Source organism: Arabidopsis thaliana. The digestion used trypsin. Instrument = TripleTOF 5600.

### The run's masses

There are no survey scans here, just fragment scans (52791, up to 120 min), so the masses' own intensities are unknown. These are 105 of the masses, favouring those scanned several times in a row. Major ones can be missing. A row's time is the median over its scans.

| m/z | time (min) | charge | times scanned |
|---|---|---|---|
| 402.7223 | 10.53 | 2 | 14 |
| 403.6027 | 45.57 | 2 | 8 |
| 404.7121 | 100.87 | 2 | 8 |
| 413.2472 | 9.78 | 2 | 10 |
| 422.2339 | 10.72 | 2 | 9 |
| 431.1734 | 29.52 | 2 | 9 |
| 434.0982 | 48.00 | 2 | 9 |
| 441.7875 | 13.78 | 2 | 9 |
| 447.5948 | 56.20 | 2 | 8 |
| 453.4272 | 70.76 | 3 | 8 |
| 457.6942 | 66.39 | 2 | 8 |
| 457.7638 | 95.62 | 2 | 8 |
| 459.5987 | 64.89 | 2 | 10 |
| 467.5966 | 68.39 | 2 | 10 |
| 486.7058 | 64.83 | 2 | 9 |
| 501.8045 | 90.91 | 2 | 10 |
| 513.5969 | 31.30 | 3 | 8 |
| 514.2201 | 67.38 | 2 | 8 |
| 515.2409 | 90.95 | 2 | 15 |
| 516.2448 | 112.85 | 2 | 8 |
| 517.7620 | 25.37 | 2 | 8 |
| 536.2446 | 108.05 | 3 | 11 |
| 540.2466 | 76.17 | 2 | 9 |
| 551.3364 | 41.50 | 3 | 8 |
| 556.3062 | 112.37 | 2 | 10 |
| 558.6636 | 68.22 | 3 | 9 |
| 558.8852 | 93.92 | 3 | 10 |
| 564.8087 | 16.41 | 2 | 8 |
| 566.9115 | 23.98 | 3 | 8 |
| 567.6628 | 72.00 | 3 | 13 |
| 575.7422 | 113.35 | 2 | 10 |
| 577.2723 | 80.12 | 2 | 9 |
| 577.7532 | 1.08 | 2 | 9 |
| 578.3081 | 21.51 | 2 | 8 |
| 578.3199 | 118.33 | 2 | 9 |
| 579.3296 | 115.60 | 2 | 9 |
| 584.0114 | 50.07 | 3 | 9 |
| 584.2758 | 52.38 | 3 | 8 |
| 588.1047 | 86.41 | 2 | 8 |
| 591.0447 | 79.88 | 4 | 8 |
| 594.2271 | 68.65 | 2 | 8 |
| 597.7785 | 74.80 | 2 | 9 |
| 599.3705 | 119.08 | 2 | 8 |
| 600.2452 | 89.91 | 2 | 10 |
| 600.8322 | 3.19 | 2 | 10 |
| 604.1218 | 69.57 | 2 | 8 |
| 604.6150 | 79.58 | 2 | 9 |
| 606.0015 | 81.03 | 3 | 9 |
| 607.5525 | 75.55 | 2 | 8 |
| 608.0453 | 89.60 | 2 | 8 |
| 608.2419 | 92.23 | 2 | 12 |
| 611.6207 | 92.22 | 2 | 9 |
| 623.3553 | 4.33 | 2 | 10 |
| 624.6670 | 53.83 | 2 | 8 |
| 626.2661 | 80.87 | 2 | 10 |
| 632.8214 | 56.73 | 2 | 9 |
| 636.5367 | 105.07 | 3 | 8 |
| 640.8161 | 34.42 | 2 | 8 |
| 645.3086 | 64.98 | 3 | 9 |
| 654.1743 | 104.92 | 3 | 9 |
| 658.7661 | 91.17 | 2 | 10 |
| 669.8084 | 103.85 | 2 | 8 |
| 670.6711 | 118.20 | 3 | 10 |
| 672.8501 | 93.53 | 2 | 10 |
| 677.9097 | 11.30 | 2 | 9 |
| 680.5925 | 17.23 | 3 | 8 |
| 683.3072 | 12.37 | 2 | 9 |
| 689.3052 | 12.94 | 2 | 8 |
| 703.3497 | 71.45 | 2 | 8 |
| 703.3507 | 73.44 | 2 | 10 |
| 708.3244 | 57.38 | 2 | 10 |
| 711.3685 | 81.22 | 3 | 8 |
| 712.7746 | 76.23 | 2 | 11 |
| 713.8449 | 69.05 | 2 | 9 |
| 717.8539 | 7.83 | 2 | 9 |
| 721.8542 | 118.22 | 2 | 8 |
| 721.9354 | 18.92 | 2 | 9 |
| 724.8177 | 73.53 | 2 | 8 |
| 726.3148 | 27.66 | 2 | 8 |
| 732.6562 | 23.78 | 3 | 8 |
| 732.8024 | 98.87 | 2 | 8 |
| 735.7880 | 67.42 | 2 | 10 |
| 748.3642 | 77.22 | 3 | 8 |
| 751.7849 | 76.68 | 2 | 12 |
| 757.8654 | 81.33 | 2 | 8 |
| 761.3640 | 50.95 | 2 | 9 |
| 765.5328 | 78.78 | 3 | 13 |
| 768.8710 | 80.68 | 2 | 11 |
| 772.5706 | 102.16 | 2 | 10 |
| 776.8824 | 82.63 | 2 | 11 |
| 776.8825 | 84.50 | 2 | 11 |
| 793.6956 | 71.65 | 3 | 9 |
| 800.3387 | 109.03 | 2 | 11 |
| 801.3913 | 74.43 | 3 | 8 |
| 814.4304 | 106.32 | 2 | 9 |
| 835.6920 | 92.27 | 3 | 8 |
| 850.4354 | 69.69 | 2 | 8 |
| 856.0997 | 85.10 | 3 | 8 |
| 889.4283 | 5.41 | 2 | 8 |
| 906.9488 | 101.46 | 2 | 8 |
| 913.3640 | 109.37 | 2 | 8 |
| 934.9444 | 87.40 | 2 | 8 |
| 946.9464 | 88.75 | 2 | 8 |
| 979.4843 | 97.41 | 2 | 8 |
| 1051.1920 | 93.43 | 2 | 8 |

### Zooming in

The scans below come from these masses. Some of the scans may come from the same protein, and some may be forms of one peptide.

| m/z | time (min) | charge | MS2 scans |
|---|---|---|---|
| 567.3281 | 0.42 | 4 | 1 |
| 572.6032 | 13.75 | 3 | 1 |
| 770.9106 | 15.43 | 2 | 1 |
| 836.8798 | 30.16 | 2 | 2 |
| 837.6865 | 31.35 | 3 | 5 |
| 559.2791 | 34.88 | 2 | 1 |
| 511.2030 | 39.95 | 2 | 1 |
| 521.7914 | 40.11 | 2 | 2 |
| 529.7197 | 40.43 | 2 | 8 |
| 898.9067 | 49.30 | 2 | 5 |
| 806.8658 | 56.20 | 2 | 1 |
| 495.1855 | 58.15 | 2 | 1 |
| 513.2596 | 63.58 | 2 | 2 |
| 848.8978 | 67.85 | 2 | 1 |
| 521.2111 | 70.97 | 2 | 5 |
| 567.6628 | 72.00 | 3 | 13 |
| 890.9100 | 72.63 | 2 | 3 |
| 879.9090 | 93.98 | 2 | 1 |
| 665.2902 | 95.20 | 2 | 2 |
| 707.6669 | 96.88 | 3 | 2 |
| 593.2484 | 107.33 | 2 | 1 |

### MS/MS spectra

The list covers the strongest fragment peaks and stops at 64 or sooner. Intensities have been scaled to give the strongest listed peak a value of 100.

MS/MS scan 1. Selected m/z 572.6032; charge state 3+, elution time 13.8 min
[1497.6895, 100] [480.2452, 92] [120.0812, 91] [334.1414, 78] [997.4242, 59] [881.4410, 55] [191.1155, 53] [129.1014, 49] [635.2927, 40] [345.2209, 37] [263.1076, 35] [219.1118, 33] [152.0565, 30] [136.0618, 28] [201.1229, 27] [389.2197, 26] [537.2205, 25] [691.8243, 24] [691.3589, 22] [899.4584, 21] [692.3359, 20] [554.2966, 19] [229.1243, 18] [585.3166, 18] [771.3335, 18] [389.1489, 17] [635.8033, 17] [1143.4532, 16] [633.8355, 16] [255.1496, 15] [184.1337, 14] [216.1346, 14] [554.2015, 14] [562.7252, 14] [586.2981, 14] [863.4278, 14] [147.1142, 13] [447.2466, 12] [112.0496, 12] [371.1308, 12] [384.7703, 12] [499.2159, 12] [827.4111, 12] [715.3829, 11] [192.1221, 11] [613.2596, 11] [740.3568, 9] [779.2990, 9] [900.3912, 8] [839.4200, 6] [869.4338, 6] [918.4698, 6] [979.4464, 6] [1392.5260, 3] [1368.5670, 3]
First choice: AFDLGSKPEGTST[+79.9663]PTK
P(correct): 0.45
Other candidates: AFDLGSKPEGTS[+79.9663]TPTK [0.40]
From: Uncharacterized protein At5g02240 (At5g02240, Q94EG6)
Annotation under the best match: F immonium at 120.0812; y1-H2O at 129.1014; y1 at 147.1142; a2 at 191.1155; internal-SK at 216.1346; b2 at 219.1118; b3 at 334.1414; y9++ at 499.2159; y12-H3PO4++ at 586.2981; y5 at 613.2596; y12++ at 635.2927; y13++ at 691.8243; y7 at 771.3335; y9-H3PO4 at 899.4584; y9 at 997.4242; y14 at 1497.6895

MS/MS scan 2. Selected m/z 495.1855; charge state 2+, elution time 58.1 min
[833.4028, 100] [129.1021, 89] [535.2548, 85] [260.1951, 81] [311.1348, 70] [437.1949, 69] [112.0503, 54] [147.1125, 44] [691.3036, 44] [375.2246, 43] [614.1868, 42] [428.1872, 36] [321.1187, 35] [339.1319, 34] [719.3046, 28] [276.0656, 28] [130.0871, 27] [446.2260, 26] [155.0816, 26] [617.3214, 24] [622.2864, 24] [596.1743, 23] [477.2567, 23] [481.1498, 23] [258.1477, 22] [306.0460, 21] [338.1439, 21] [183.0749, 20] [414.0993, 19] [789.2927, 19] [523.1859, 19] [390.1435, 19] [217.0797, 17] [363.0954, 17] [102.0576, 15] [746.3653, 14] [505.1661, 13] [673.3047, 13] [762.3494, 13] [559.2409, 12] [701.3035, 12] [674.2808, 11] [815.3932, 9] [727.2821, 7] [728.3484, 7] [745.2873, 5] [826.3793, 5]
First choice: EAS[+79.9663]SC[+57.0215]DLK
P(correct): 0.98
Other candidates: none in contention
From: Small ribosomal subunit protein eS1z (RPS3AA, Q9CAV0) (or a close relative)
Annotation: y1-H2O at 129.1021; y1-NH3 at 130.0871; y1 at 147.1125; b2-H2O at 183.0749; y2 at 260.1951; internal-SC[+57.0215]D at 363.0954; y3 at 375.2246; y4 at 535.2548; y5 at 622.2864; y6-H3PO4 at 691.3036; b7-H3PO4 at 745.2873; y7-H3PO4 at 762.3494; y6 at 789.2927

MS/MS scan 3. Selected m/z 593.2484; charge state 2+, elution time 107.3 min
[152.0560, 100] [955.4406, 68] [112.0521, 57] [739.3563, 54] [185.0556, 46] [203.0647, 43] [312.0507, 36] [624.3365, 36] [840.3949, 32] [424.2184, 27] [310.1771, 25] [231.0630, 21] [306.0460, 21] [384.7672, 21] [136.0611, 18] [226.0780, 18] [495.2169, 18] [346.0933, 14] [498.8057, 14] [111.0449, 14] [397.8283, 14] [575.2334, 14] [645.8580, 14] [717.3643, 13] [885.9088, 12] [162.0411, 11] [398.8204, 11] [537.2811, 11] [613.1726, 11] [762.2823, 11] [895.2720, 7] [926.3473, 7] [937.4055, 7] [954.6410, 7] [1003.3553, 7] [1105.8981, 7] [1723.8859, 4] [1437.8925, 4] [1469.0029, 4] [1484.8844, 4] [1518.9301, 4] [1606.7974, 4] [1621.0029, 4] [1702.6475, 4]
First choice: DDDTDSLNYK
P(correct): 0.99
Other candidates: none in contention
From: Phosphoribosylformylglycinamidine cyclo-ligase, chloroplastic (PUR5, Q05728)
Annotation: a2 at 203.0647; b2 at 231.0630; y2 at 310.1771; b3 at 346.0933; y3 at 424.2184; y5 at 624.3365; y6 at 739.3563; b7 at 762.2823; y7 at 840.3949; y8 at 955.4406

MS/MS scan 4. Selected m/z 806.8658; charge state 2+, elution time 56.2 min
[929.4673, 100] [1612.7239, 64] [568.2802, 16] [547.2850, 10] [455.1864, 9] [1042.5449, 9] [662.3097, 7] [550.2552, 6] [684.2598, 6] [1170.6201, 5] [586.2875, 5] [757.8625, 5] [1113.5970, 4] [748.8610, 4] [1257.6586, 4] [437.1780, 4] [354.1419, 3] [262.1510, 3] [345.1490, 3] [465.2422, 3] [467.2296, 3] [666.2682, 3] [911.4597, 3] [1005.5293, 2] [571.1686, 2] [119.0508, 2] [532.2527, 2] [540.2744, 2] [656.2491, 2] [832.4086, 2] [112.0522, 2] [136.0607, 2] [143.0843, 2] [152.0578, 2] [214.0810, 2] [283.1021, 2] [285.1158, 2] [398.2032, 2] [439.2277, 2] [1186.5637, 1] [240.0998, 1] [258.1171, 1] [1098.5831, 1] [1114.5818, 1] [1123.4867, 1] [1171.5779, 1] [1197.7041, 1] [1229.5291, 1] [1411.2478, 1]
First choice: TS[+79.9663]SSGALPGIDGVESR
P(correct): 0.35
Other candidates: T[+79.9663]SSSGALPGIDGVESR [0.35]; TSS[+79.9663]SGALPGIDGVESR [0.20]; TSSS[+79.9663]GALPGIDGVESR [0.05]
From: hypothetical protein (AT9943_LOCUS19686, A0A7G2FBB6)
Annotation under the best match: y2 at 262.1510; y9++ at 465.2422; y5 at 547.2850; b6 at 571.1686; b7-H3PO4 at 586.2875; y6 at 662.3097; b7 at 684.2598; precursor-H3PO4++ at 757.8625; y8 at 832.4086; y9-H2O at 911.4597; y9 at 929.4673; y10 at 1042.5449; y11 at 1113.5970; b12 at 1123.4867; y12 at 1170.6201; y13 at 1257.6586; precursor at 1612.7239

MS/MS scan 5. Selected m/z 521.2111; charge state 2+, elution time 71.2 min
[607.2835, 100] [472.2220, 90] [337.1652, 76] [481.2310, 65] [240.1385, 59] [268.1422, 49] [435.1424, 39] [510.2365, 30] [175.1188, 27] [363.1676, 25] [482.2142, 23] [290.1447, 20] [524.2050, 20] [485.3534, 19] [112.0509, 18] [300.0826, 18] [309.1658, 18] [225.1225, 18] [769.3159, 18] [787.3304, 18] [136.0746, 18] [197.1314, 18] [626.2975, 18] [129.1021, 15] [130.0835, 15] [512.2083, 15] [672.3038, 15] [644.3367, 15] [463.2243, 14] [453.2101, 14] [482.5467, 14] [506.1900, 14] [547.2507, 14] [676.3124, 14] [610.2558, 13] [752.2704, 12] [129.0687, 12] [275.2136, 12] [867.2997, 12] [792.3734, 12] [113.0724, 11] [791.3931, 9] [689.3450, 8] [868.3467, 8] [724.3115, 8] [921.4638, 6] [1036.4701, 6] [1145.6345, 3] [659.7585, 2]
First choice: [-17.0265]-QRS[+79.9663]PGYDR
P(correct): 0.99
Other candidates: none in contention
From: Serine/arginine-rich splicing factor RS31 (RS31, P92964)
Annotation: Y immonium at 136.0746; y1 at 175.1188; b2 at 268.1422; y2 at 290.1447; b3-H3PO4 at 337.1652; b3 at 435.1424; y3 at 453.2101; precursor-H3PO4++ at 472.2220; y4 at 510.2365; precursor-H2O++ at 512.2083; y5 at 607.2835; y6-H3PO4 at 676.3124; b6 at 752.2704; b7-H3PO4 at 769.3159; b7 at 867.2997

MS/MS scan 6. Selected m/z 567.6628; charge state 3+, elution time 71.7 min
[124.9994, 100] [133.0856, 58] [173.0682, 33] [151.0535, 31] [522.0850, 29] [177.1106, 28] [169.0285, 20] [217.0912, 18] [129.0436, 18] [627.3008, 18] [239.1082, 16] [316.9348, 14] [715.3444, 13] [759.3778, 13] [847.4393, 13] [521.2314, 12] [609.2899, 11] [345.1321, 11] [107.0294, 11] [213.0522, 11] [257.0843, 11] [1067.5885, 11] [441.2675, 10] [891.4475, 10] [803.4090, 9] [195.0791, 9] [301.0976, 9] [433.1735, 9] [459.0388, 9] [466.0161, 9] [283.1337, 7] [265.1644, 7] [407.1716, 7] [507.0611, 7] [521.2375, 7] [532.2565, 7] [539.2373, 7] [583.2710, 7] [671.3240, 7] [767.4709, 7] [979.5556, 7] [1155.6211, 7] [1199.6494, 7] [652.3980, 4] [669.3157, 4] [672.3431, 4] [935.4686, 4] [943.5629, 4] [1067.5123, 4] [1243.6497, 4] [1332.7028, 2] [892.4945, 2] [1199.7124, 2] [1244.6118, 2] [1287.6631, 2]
First choice: unassigned

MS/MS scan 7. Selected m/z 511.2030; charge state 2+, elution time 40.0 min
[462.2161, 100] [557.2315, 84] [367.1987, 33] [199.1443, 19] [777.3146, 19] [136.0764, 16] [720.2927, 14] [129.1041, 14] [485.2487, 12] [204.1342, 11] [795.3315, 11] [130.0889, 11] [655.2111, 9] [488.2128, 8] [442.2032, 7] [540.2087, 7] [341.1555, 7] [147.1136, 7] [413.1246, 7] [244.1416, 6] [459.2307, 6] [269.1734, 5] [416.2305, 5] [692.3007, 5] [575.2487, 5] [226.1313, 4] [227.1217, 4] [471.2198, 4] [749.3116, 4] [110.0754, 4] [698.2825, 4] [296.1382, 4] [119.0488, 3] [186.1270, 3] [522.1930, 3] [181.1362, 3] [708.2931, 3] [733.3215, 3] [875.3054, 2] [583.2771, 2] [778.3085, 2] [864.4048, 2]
First choice: S[+79.9663]RDTDYGK
P(correct): 0.95
Other candidates: none in contention
From: hypothetical protein (At5g55670, A0A654GBI9)
Annotation: y1-H2O at 129.1041; Y immonium at 136.0764; y1 at 147.1136; y2 at 204.1342; b2-H3PO4 at 226.1313; b3-H3PO4 at 341.1555; y3 at 367.1987; b4-H3PO4 at 442.2032; precursor-H3PO4++ at 462.2161; internal-RDTD at 488.2128; b5-H3PO4 at 557.2315; y5 at 583.2771; b5 at 655.2111; b6-H3PO4 at 720.2927; b7-H3PO4 at 777.3146; b7 at 875.3054

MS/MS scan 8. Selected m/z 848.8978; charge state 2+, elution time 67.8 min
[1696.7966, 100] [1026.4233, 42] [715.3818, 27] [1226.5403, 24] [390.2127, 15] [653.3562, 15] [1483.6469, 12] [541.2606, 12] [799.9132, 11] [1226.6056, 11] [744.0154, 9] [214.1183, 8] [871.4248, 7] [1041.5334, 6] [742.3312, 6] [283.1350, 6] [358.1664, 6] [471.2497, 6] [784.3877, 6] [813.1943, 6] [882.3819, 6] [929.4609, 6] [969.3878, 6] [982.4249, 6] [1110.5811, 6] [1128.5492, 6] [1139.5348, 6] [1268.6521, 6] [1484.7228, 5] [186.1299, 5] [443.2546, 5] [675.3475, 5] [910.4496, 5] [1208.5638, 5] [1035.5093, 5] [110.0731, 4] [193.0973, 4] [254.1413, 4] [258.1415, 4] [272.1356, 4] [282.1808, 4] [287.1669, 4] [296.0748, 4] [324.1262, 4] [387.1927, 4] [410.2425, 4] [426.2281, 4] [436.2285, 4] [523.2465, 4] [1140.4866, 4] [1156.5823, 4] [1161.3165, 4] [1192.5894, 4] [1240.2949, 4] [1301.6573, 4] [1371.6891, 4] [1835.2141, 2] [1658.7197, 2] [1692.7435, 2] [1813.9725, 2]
First choice: NVSGLSIGSS[+79.9663]PLDSQR
P(correct): 0.98
Other candidates: none in contention
From: OCEL domain-containing protein (Q9LU30)
Annotation: b2 at 214.1183; b3-H2O at 283.1350; b4 at 358.1664; y3 at 390.2127; b5 at 471.2497; b6-NH3 at 541.2606; b7-H2O at 653.3562; y6 at 715.3818; y14++ at 742.3312; y7-H3PO4 at 784.3877; precursor-H3PO4++ at 799.9132; y8-H3PO4 at 871.4248; y7 at 882.3819; y8 at 969.3878; b10 at 982.4249; y9 at 1026.4233; y10-H3PO4 at 1041.5334; y11-H3PO4 at 1128.5492; y11 at 1226.5403; precursor at 1696.7966

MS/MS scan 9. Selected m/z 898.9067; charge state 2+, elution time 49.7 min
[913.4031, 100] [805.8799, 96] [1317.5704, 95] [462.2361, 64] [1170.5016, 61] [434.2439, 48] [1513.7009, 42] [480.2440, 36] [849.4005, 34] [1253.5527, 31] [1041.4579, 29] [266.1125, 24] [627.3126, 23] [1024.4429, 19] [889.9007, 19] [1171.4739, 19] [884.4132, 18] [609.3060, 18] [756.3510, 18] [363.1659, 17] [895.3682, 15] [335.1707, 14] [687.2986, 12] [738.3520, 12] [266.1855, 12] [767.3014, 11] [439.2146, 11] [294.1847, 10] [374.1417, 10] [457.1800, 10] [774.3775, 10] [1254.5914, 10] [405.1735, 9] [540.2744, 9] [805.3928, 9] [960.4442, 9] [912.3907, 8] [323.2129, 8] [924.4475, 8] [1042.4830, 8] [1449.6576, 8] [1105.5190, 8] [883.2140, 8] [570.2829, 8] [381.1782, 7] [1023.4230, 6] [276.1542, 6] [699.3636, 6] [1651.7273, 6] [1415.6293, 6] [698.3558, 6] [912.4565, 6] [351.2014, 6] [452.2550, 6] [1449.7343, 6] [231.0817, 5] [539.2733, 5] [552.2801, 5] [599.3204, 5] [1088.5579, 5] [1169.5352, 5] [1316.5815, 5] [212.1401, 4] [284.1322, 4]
First choice: EGPPVFEQPEM[+15.9949]TYEK
P(correct): 0.99
Other candidates: none in contention
From: Ribulose bisphosphate carboxylase/oxygenase activase, chloroplastic (RCA, P10896)
Annotation: b3-H2O at 266.1125; y2 at 276.1542; internal-GPPV at 351.2014; b4-H2O at 363.1659; internal-PEM[+15.9949] at 374.1417; b4 at 381.1782; y3 at 439.2146; a5 at 452.2550; b5-H2O at 462.2361; b5 at 480.2440; y4 at 540.2744; a6 at 599.3204; b6-H2O at 609.3060; b6 at 627.3126; y5 at 687.2986; internal-PPVFEQ at 698.3558; b7-H2O at 738.3520; b7 at 756.3510; y13++ at 805.8799; y7-CH4SO at 849.4005; b8 at 884.4132; precursor-H2O++ at 889.9007; y7 at 913.4031; y8-NH3 at 1024.4429; y8 at 1041.4579; y9 at 1170.5016; y10 at 1317.5704; y12 at 1513.7009

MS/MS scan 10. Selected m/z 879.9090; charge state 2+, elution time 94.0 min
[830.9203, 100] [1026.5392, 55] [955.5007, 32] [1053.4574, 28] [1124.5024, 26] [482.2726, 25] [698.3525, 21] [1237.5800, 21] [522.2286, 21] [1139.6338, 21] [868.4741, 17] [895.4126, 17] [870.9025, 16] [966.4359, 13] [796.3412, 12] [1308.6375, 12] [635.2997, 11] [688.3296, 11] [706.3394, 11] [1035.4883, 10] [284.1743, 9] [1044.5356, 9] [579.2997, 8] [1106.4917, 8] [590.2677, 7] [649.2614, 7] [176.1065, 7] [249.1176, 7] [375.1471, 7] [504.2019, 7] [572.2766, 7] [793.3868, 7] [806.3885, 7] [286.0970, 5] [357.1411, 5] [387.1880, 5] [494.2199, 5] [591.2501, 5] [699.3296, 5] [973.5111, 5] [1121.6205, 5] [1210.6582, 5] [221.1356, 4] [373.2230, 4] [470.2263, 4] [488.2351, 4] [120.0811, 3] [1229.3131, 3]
First choice: FTDSALASAVFS[+79.9663]PTHK
P(correct): 0.98
Other candidates: none in contention
From: Zinc finger CCCH domain-containing protein 30 (At2g41900, P93755)
Annotation: F immonium at 120.0811; y2 at 284.1743; internal-DSAL at 387.1880; y4 at 482.2726; b5-H2O at 504.2019; b5 at 522.2286; b6 at 635.2997; y5 at 649.2614; b7-H2O at 688.3296; y6-H3PO4 at 698.3525; b7 at 706.3394; b8 at 793.3868; y6 at 796.3412; y15++ at 806.3885; precursor-H3PO4++ at 830.9203; y8-H3PO4 at 868.4741; precursor-H2O++ at 870.9025; y7 at 895.4126; y9-H3PO4 at 955.5007; y8 at 966.4359; y10-H3PO4 at 1026.5392; y9 at 1053.4574; y10-H2O at 1106.4917; y10 at 1124.5024; y11-H3PO4 at 1139.6338; y12-H3PO4 at 1210.6582; y11 at 1237.5800; y12 at 1308.6375

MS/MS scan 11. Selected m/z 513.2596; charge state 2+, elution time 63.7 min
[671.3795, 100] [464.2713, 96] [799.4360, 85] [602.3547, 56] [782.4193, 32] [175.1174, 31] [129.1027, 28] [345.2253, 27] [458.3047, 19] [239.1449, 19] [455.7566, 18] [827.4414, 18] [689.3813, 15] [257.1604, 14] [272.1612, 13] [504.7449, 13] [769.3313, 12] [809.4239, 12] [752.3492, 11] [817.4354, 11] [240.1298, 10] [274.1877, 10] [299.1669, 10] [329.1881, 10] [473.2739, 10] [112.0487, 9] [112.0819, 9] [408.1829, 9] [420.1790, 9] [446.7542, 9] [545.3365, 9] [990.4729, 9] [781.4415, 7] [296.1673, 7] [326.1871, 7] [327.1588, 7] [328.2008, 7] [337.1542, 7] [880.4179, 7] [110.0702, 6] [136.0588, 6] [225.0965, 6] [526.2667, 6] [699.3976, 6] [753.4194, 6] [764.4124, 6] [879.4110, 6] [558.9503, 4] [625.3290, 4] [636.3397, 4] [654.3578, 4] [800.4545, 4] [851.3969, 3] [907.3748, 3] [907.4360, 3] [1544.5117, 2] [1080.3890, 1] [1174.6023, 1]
First choice: KQS[+79.9663]GSLAVR
P(correct): 0.99
Other candidates: none in contention
From: V-type proton ATPase subunit C (VHA-C, Q9SDS7)
Annotation: y1 at 175.1174; b2-H2O at 239.1449; b2-NH3 at 240.1298; b2 at 257.1604; internal-SLA at 272.1612; y2 at 274.1877; b3-H3PO4 at 326.1871; y3-NH3 at 328.2008; y3 at 345.2253; y4 at 458.3047; precursor-H3PO4++ at 464.2713; precursor-NH3++ at 504.7449; y5 at 545.3365; y6 at 602.3547; b7-H3PO4 at 654.3578; y7-H3PO4 at 671.3795; b8-H3PO4 at 753.4194; y8-H3PO4 at 799.4360; b8 at 851.3969; y8-H2O at 879.4110

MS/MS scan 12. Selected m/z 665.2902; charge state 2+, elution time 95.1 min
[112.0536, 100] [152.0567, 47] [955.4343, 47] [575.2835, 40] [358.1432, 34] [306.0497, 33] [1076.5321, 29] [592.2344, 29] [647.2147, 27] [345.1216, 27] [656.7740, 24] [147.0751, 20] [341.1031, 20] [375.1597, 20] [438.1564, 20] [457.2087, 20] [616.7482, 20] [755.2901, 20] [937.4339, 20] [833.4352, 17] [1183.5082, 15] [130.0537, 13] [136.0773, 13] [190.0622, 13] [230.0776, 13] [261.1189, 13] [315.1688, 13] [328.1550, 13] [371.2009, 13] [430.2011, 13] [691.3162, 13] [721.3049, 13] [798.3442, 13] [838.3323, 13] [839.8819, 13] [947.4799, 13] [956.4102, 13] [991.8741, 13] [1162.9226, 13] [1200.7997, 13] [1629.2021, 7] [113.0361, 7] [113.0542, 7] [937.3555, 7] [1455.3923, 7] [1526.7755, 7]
First choice: M[+15.9949]GGTTQYTVNNQ
P(correct): 0.60
Other candidates: none in contention
From: Ribulose bisphosphate carboxylase/oxygenase activase, chloroplastic (RCA, P10896), if the peptide is right
Annotation: Y immonium at 136.0773; y1 at 147.0751; y2 at 261.1189; b4-H2O at 345.1216; y3 at 375.1597; y4-NH3 at 457.2087; y5 at 575.2835; b6 at 592.2344; precursor-NH3++ at 656.7740; y6-NH3 at 721.3049; b7 at 755.2901; b8-H2O at 838.3323; b9 at 955.4343; b11 at 1183.5082

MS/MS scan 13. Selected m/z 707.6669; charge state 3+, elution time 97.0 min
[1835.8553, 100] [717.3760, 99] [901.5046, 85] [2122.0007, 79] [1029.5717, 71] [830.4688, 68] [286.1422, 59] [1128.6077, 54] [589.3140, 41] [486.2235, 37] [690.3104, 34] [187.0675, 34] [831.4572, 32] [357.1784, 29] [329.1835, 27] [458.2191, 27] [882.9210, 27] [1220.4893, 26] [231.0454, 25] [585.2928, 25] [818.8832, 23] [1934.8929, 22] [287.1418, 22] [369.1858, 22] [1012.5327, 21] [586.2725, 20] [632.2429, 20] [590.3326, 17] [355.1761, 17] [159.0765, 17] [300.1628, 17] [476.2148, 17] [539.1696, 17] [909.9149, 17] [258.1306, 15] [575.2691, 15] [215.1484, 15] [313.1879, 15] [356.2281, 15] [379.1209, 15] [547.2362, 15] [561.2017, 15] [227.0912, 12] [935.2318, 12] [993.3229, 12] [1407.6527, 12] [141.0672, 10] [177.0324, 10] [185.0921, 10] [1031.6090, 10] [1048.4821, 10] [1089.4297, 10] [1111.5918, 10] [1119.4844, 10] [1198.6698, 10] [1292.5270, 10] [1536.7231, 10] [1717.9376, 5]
First choice: ADVAEVC[+305.0682]VQALQLEEAK
P(correct): 0.90
Other candidates: none in contention
From: Uncharacterized protein At2g37660, chloroplastic (At2g37660, O80934)
Annotation: a2 at 159.0765; b3 at 286.1422; internal-QAL at 313.1879; y3-H2O at 329.1835; b4 at 357.1784; y4-H2O at 458.2191; b5 at 486.2235; b6 at 585.2928; y5 at 589.3140; y6 at 717.3760; y7 at 830.4688; y13++ at 882.9210; y8 at 901.5046; y14-NH3++ at 909.9149; y9-NH3 at 1012.5327; y9 at 1029.5717; y10-NH3 at 1111.5918; y10 at 1128.6077; b9 at 1220.4893; y11 at 1536.7231; y14 at 1835.8553; y15 at 1934.8929

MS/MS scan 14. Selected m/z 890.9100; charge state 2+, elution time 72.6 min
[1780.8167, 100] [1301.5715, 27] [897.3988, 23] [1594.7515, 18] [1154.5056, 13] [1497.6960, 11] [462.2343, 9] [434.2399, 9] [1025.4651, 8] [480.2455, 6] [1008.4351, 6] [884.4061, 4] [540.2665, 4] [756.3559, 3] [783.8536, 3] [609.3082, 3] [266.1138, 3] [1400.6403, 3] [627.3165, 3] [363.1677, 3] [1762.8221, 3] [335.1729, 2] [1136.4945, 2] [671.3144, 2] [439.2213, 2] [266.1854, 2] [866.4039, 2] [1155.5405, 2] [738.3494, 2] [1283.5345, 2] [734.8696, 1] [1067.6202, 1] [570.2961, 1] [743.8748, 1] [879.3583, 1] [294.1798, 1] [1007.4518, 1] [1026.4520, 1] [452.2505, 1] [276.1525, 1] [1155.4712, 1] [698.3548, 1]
Compared with scan 9, this peptide measures about 15.99 Da lighter. Recurring here: that scan's b5, b6, b7, b8, y2, y3 and y4. Shifted by that mass: that scan's y5 to 671.3144, y7 to 897.3988, y8 to 1025.4651, y9 to 1154.5056, y10 to 1301.5715.
First choice: EGPPVFEQPEMTYEK
P(correct): 0.99
Other candidates: none in contention
From: Ribulose bisphosphate carboxylase/oxygenase activase, chloroplastic (RCA, P10896)
Annotation: b3-H2O at 266.1138; y2 at 276.1525; internal-PPV at 294.1798; b4-H2O at 363.1677; y3 at 439.2213; a5 at 452.2505; b5-H2O at 462.2343; b5 at 480.2455; y4 at 540.2665; internal-PPVFE at 570.2961; b6-H2O at 609.3082; b6 at 627.3165; y5 at 671.3144; internal-PPVFEQ at 698.3548; b7-H2O at 738.3494; b7 at 756.3559; b8-H2O at 866.4039; b8 at 884.4061; y7 at 897.3988; y8-H2O at 1007.4518; y8-NH3 at 1008.4351; y8 at 1025.4651; y9-H2O at 1136.4945; y9 at 1154.5056; y10 at 1301.5715; y11 at 1400.6403; y12 at 1497.6960; y13 at 1594.7515; precursor at 1780.8167

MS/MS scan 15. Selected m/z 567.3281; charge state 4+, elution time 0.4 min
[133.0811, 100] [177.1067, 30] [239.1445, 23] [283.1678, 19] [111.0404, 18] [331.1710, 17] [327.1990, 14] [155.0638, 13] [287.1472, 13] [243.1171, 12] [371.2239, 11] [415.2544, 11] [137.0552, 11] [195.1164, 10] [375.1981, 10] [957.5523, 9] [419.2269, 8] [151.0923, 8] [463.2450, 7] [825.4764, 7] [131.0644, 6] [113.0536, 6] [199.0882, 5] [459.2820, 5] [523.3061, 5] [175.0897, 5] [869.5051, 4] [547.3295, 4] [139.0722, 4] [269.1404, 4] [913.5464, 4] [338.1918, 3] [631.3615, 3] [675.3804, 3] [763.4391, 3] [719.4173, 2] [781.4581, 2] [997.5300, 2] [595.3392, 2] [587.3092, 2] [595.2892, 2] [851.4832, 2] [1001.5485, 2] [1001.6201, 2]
First choice: VPRPPPPPVRPASPVYAAGRGK
P(correct): 0.25
Other candidates: none in contention
From: hypothetical protein (AT9943_LOCUS22002, A0A7G2FM45), if the peptide is right
Annotation: b7++ at 371.2239; b5 at 547.3295; y15++ at 763.4391; y17-H2O++ at 851.4832; y19++ at 957.5523

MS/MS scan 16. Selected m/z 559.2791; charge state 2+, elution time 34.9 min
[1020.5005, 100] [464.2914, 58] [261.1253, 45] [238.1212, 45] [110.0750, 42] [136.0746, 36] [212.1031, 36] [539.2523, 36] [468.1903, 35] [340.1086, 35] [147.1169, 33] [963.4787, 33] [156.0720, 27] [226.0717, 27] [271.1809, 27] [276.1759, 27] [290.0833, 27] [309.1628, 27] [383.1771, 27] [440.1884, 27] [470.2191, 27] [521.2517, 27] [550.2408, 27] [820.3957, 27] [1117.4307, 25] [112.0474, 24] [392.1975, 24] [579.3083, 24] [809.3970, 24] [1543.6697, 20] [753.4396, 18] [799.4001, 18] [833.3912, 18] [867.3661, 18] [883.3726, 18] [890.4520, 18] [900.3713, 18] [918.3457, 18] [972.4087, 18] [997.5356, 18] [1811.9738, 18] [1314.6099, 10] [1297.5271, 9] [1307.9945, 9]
First choice: PGGPTEDFGIK
P(correct): 0.99
Other candidates: none in contention
From: Probable phosphoglucomutase, cytoplasmic 2 (At1g70730, Q9SGC1) (or a close relative)
Annotation: b3 at 212.1031; b5-H2O at 392.1975; y4 at 464.2914; b6 at 539.2523; y5 at 579.3083; y7 at 809.3970; y9 at 963.4787; y10 at 1020.5005

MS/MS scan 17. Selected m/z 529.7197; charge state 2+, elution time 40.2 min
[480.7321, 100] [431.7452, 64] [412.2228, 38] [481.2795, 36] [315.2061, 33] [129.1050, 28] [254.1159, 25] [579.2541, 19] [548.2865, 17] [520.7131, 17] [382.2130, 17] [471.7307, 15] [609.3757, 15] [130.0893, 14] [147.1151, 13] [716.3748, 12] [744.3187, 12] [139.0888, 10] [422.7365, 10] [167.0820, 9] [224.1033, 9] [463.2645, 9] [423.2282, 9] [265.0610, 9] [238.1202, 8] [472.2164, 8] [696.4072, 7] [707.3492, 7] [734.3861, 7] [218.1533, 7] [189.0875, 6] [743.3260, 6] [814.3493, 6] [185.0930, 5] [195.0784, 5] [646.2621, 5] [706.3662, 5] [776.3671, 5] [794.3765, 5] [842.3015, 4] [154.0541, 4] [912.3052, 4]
First choice: S[+79.9663]PSKPS[+79.9663]PAK
P(correct): 0.98
Other candidates: none in contention
From: Serine/arginine-rich-splicing factor SR34 (SR34, O22315)
Annotation: y1-H2O at 129.1050; y1-NH3 at 130.0893; y1 at 147.1151; b2-H3PO4 at 167.0820; internal-PS at 185.0930; y2 at 218.1533; b3-H3PO4 at 254.1159; b2 at 265.0610; y3 at 315.2061; b4-H3PO4 at 382.2130; precursor-H3PO4++ at 480.7321; y5-H3PO4 at 481.2795; precursor-H2O++ at 520.7131; y5 at 579.2541; y6-H3PO4 at 609.3757; b6-H3PO4 at 646.2621; y7-H3PO4 at 696.4072; y6 at 707.3492; b7-H3PO4 at 743.3260; y7-H2O at 776.3671; y7 at 794.3765; b8-H3PO4 at 814.3493

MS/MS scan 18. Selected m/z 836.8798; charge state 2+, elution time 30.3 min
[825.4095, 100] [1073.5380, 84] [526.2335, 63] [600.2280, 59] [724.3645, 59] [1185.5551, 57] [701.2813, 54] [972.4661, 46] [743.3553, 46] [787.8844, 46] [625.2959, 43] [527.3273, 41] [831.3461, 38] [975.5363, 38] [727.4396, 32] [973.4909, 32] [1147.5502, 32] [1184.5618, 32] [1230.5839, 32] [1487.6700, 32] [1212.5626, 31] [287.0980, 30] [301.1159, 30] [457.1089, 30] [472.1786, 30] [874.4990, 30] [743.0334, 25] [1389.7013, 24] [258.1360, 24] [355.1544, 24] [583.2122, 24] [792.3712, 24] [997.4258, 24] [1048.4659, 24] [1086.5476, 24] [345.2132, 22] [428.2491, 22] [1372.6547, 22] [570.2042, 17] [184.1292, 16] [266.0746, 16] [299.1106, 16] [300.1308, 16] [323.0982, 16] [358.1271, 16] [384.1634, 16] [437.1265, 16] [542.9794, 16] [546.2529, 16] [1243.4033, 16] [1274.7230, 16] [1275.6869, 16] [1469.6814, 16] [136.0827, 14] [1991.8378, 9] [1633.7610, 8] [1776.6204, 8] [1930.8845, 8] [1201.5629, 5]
First choice: NADGNQTFTVVT[+79.9663]PTK
P(correct): 0.85
Other candidates: NADGNQTFTVVTPT[+79.9663]K [0.15]
From: Trifunctional UDP-glucose 4,6-dehydratase/UDP-4-keto-6-deoxy-D-glucose 3,5-epimerase/UDP-4-keto-L-rhamnose-reductase RHM3 (RHM3, Q9LH76)
Annotation under the best match: internal-DGN at 287.0980; internal-GNQ at 300.1308; b3 at 301.1159; y3 at 345.2132; y4-H3PO4 at 428.2491; b5 at 472.1786; y4 at 526.2335; y5-H3PO4 at 527.3273; b6-NH3 at 583.2122; b6 at 600.2280; y5 at 625.2959; b7 at 701.2813; y6 at 724.3645; y7-H3PO4 at 727.4396; precursor-H3PO4++ at 787.8844; y7 at 825.4095; y8-H3PO4 at 874.4990; y8 at 972.4661; y9-H3PO4 at 975.5363; b10 at 1048.4659; y9 at 1073.5380; b11 at 1147.5502; y10-NH3 at 1184.5618; y10 at 1201.5629; b12-H3PO4 at 1230.5839; y12 at 1372.6547; y13-H3PO4 at 1389.7013; y13-H2O at 1469.6814; y13 at 1487.6700

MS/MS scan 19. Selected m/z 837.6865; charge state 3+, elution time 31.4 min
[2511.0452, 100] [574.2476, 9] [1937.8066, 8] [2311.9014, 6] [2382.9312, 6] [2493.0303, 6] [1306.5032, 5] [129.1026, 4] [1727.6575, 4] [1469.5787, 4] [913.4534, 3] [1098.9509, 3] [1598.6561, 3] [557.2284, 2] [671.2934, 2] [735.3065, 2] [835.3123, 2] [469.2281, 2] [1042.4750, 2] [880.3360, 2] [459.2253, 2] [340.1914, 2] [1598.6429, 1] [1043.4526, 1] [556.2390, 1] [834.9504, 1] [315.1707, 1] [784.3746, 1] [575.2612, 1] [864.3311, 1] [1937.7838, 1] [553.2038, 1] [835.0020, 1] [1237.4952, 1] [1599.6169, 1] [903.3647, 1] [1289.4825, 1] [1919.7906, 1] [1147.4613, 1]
First choice: no reliable match

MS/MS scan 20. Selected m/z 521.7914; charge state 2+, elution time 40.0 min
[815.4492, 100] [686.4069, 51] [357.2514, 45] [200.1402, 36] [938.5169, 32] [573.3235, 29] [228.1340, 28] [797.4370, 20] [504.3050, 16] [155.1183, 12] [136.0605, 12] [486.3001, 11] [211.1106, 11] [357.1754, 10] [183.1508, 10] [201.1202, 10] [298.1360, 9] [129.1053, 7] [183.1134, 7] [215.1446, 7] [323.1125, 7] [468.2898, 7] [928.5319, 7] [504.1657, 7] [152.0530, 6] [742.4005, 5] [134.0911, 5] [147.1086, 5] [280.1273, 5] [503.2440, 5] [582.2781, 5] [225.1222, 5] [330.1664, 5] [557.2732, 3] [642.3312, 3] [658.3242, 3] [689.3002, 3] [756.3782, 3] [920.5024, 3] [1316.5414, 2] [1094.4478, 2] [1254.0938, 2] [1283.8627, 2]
First choice: NLELSEPIK
P(correct): 0.99
Other candidates: none in contention
From: Similarity to ribosomal protein 30S subunit (Q9FLV3)
Annotation: a2 at 200.1402; b2 at 228.1340; internal-ELS at 330.1664; b3 at 357.1754; y3 at 357.2514; y5 at 573.3235; y6 at 686.4069; y7-H2O at 797.4370; y7 at 815.4492; y8 at 928.5319

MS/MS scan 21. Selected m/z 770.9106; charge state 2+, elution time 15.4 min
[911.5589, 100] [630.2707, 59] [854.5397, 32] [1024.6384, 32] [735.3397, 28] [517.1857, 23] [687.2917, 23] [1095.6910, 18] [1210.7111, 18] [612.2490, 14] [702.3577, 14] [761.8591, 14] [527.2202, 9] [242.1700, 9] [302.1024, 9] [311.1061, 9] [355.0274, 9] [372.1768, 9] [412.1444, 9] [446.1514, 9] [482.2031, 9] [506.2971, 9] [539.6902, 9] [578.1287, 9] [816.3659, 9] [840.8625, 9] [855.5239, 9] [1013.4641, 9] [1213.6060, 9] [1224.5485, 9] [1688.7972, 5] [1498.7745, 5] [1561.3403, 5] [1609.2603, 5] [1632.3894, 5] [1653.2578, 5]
First choice: DSQDALGPLVDVALK
P(correct): 0.90
Other candidates: none in contention
From: Probable phosphoglucomutase, cytoplasmic 2 (At1g70730, Q9SGC1)
Annotation: b4 at 446.1514; b5 at 517.1857; b6 at 630.2707; b7 at 687.2917; y8 at 854.5397; y9 at 911.5589; y10 at 1024.6384; y11 at 1095.6910; y12 at 1210.7111

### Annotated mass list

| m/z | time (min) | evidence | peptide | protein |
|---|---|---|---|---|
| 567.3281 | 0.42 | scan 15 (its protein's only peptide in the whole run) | VPRPPPPPVRPASPVYAAGRGK (only a guess) | hypothetical protein (A0A7G2FM45), if the peptide is right (rests on one peptide) |
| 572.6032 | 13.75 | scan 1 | AFDLGSKPEGTST[+79.9663]PTK (site uncertain) | At5g02240 |
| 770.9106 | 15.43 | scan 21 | DSQDALGPLVDVALK | At1g70730 |
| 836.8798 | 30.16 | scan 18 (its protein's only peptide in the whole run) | NADGNQTFTVVT[+79.9663]PTK (site uncertain) | RHM3 (rests on one peptide) |
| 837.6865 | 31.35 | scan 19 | no label | - |
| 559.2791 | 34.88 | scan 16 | PGGPTEDFGIK | At1g70730 (or a close relative) |
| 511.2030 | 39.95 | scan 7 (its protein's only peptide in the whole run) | S[+79.9663]RDTDYGK | hypothetical protein (A0A654GBI9) (rests on one peptide) |
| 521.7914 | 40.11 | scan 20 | NLELSEPIK | Similarity to ribosomal protein 30S subunit (Q9FLV3) |
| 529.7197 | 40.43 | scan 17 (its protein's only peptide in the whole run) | S[+79.9663]PSKPS[+79.9663]PAK | SR34 (rests on one peptide) |
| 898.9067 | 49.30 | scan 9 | EGPPVFEQPEM[+15.9949]TYEK | RCA |
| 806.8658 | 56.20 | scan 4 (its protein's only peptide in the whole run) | TS[+79.9663]SSGALPGIDGVESR (site uncertain) | hypothetical protein (A0A7G2FBB6) (rests on one peptide) |
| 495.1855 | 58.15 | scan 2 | EAS[+79.9663]SC[+57.0215]DLK | RPS3AA (or a close relative) |
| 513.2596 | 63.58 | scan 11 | KQS[+79.9663]GSLAVR | VHA-C |
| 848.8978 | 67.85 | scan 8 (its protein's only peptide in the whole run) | NVSGLSIGSS[+79.9663]PLDSQR | OCEL domain-containing protein (Q9LU30) (rests on one peptide) |
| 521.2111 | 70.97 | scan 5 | [-17.0265]-QRS[+79.9663]PGYDR | RS31 |
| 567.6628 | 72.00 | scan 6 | no label | - |
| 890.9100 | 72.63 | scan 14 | EGPPVFEQPEMTYEK | RCA |
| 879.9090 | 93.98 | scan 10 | FTDSALASAVFS[+79.9663]PTHK | At2g41900 |
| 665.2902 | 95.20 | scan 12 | M[+15.9949]GGTTQYTVNNQ (uncertain) | RCA, if the peptide is right |
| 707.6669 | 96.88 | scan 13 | ADVAEVC[+305.0682]VQALQLEEAK | At2g37660 |
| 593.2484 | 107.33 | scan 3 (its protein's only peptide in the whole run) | DDDTDSLNYK | PUR5 (rests on one peptide) |

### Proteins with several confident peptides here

- Scans 16 and 21: 2 peptides of Probable phosphoglucomutase, cytoplasmic 2 (At1g70730, Q9SGC1). These scans cover residues 127-137 and 554-568 of its 585 residues. 1 of the peptides could also come from a close relative.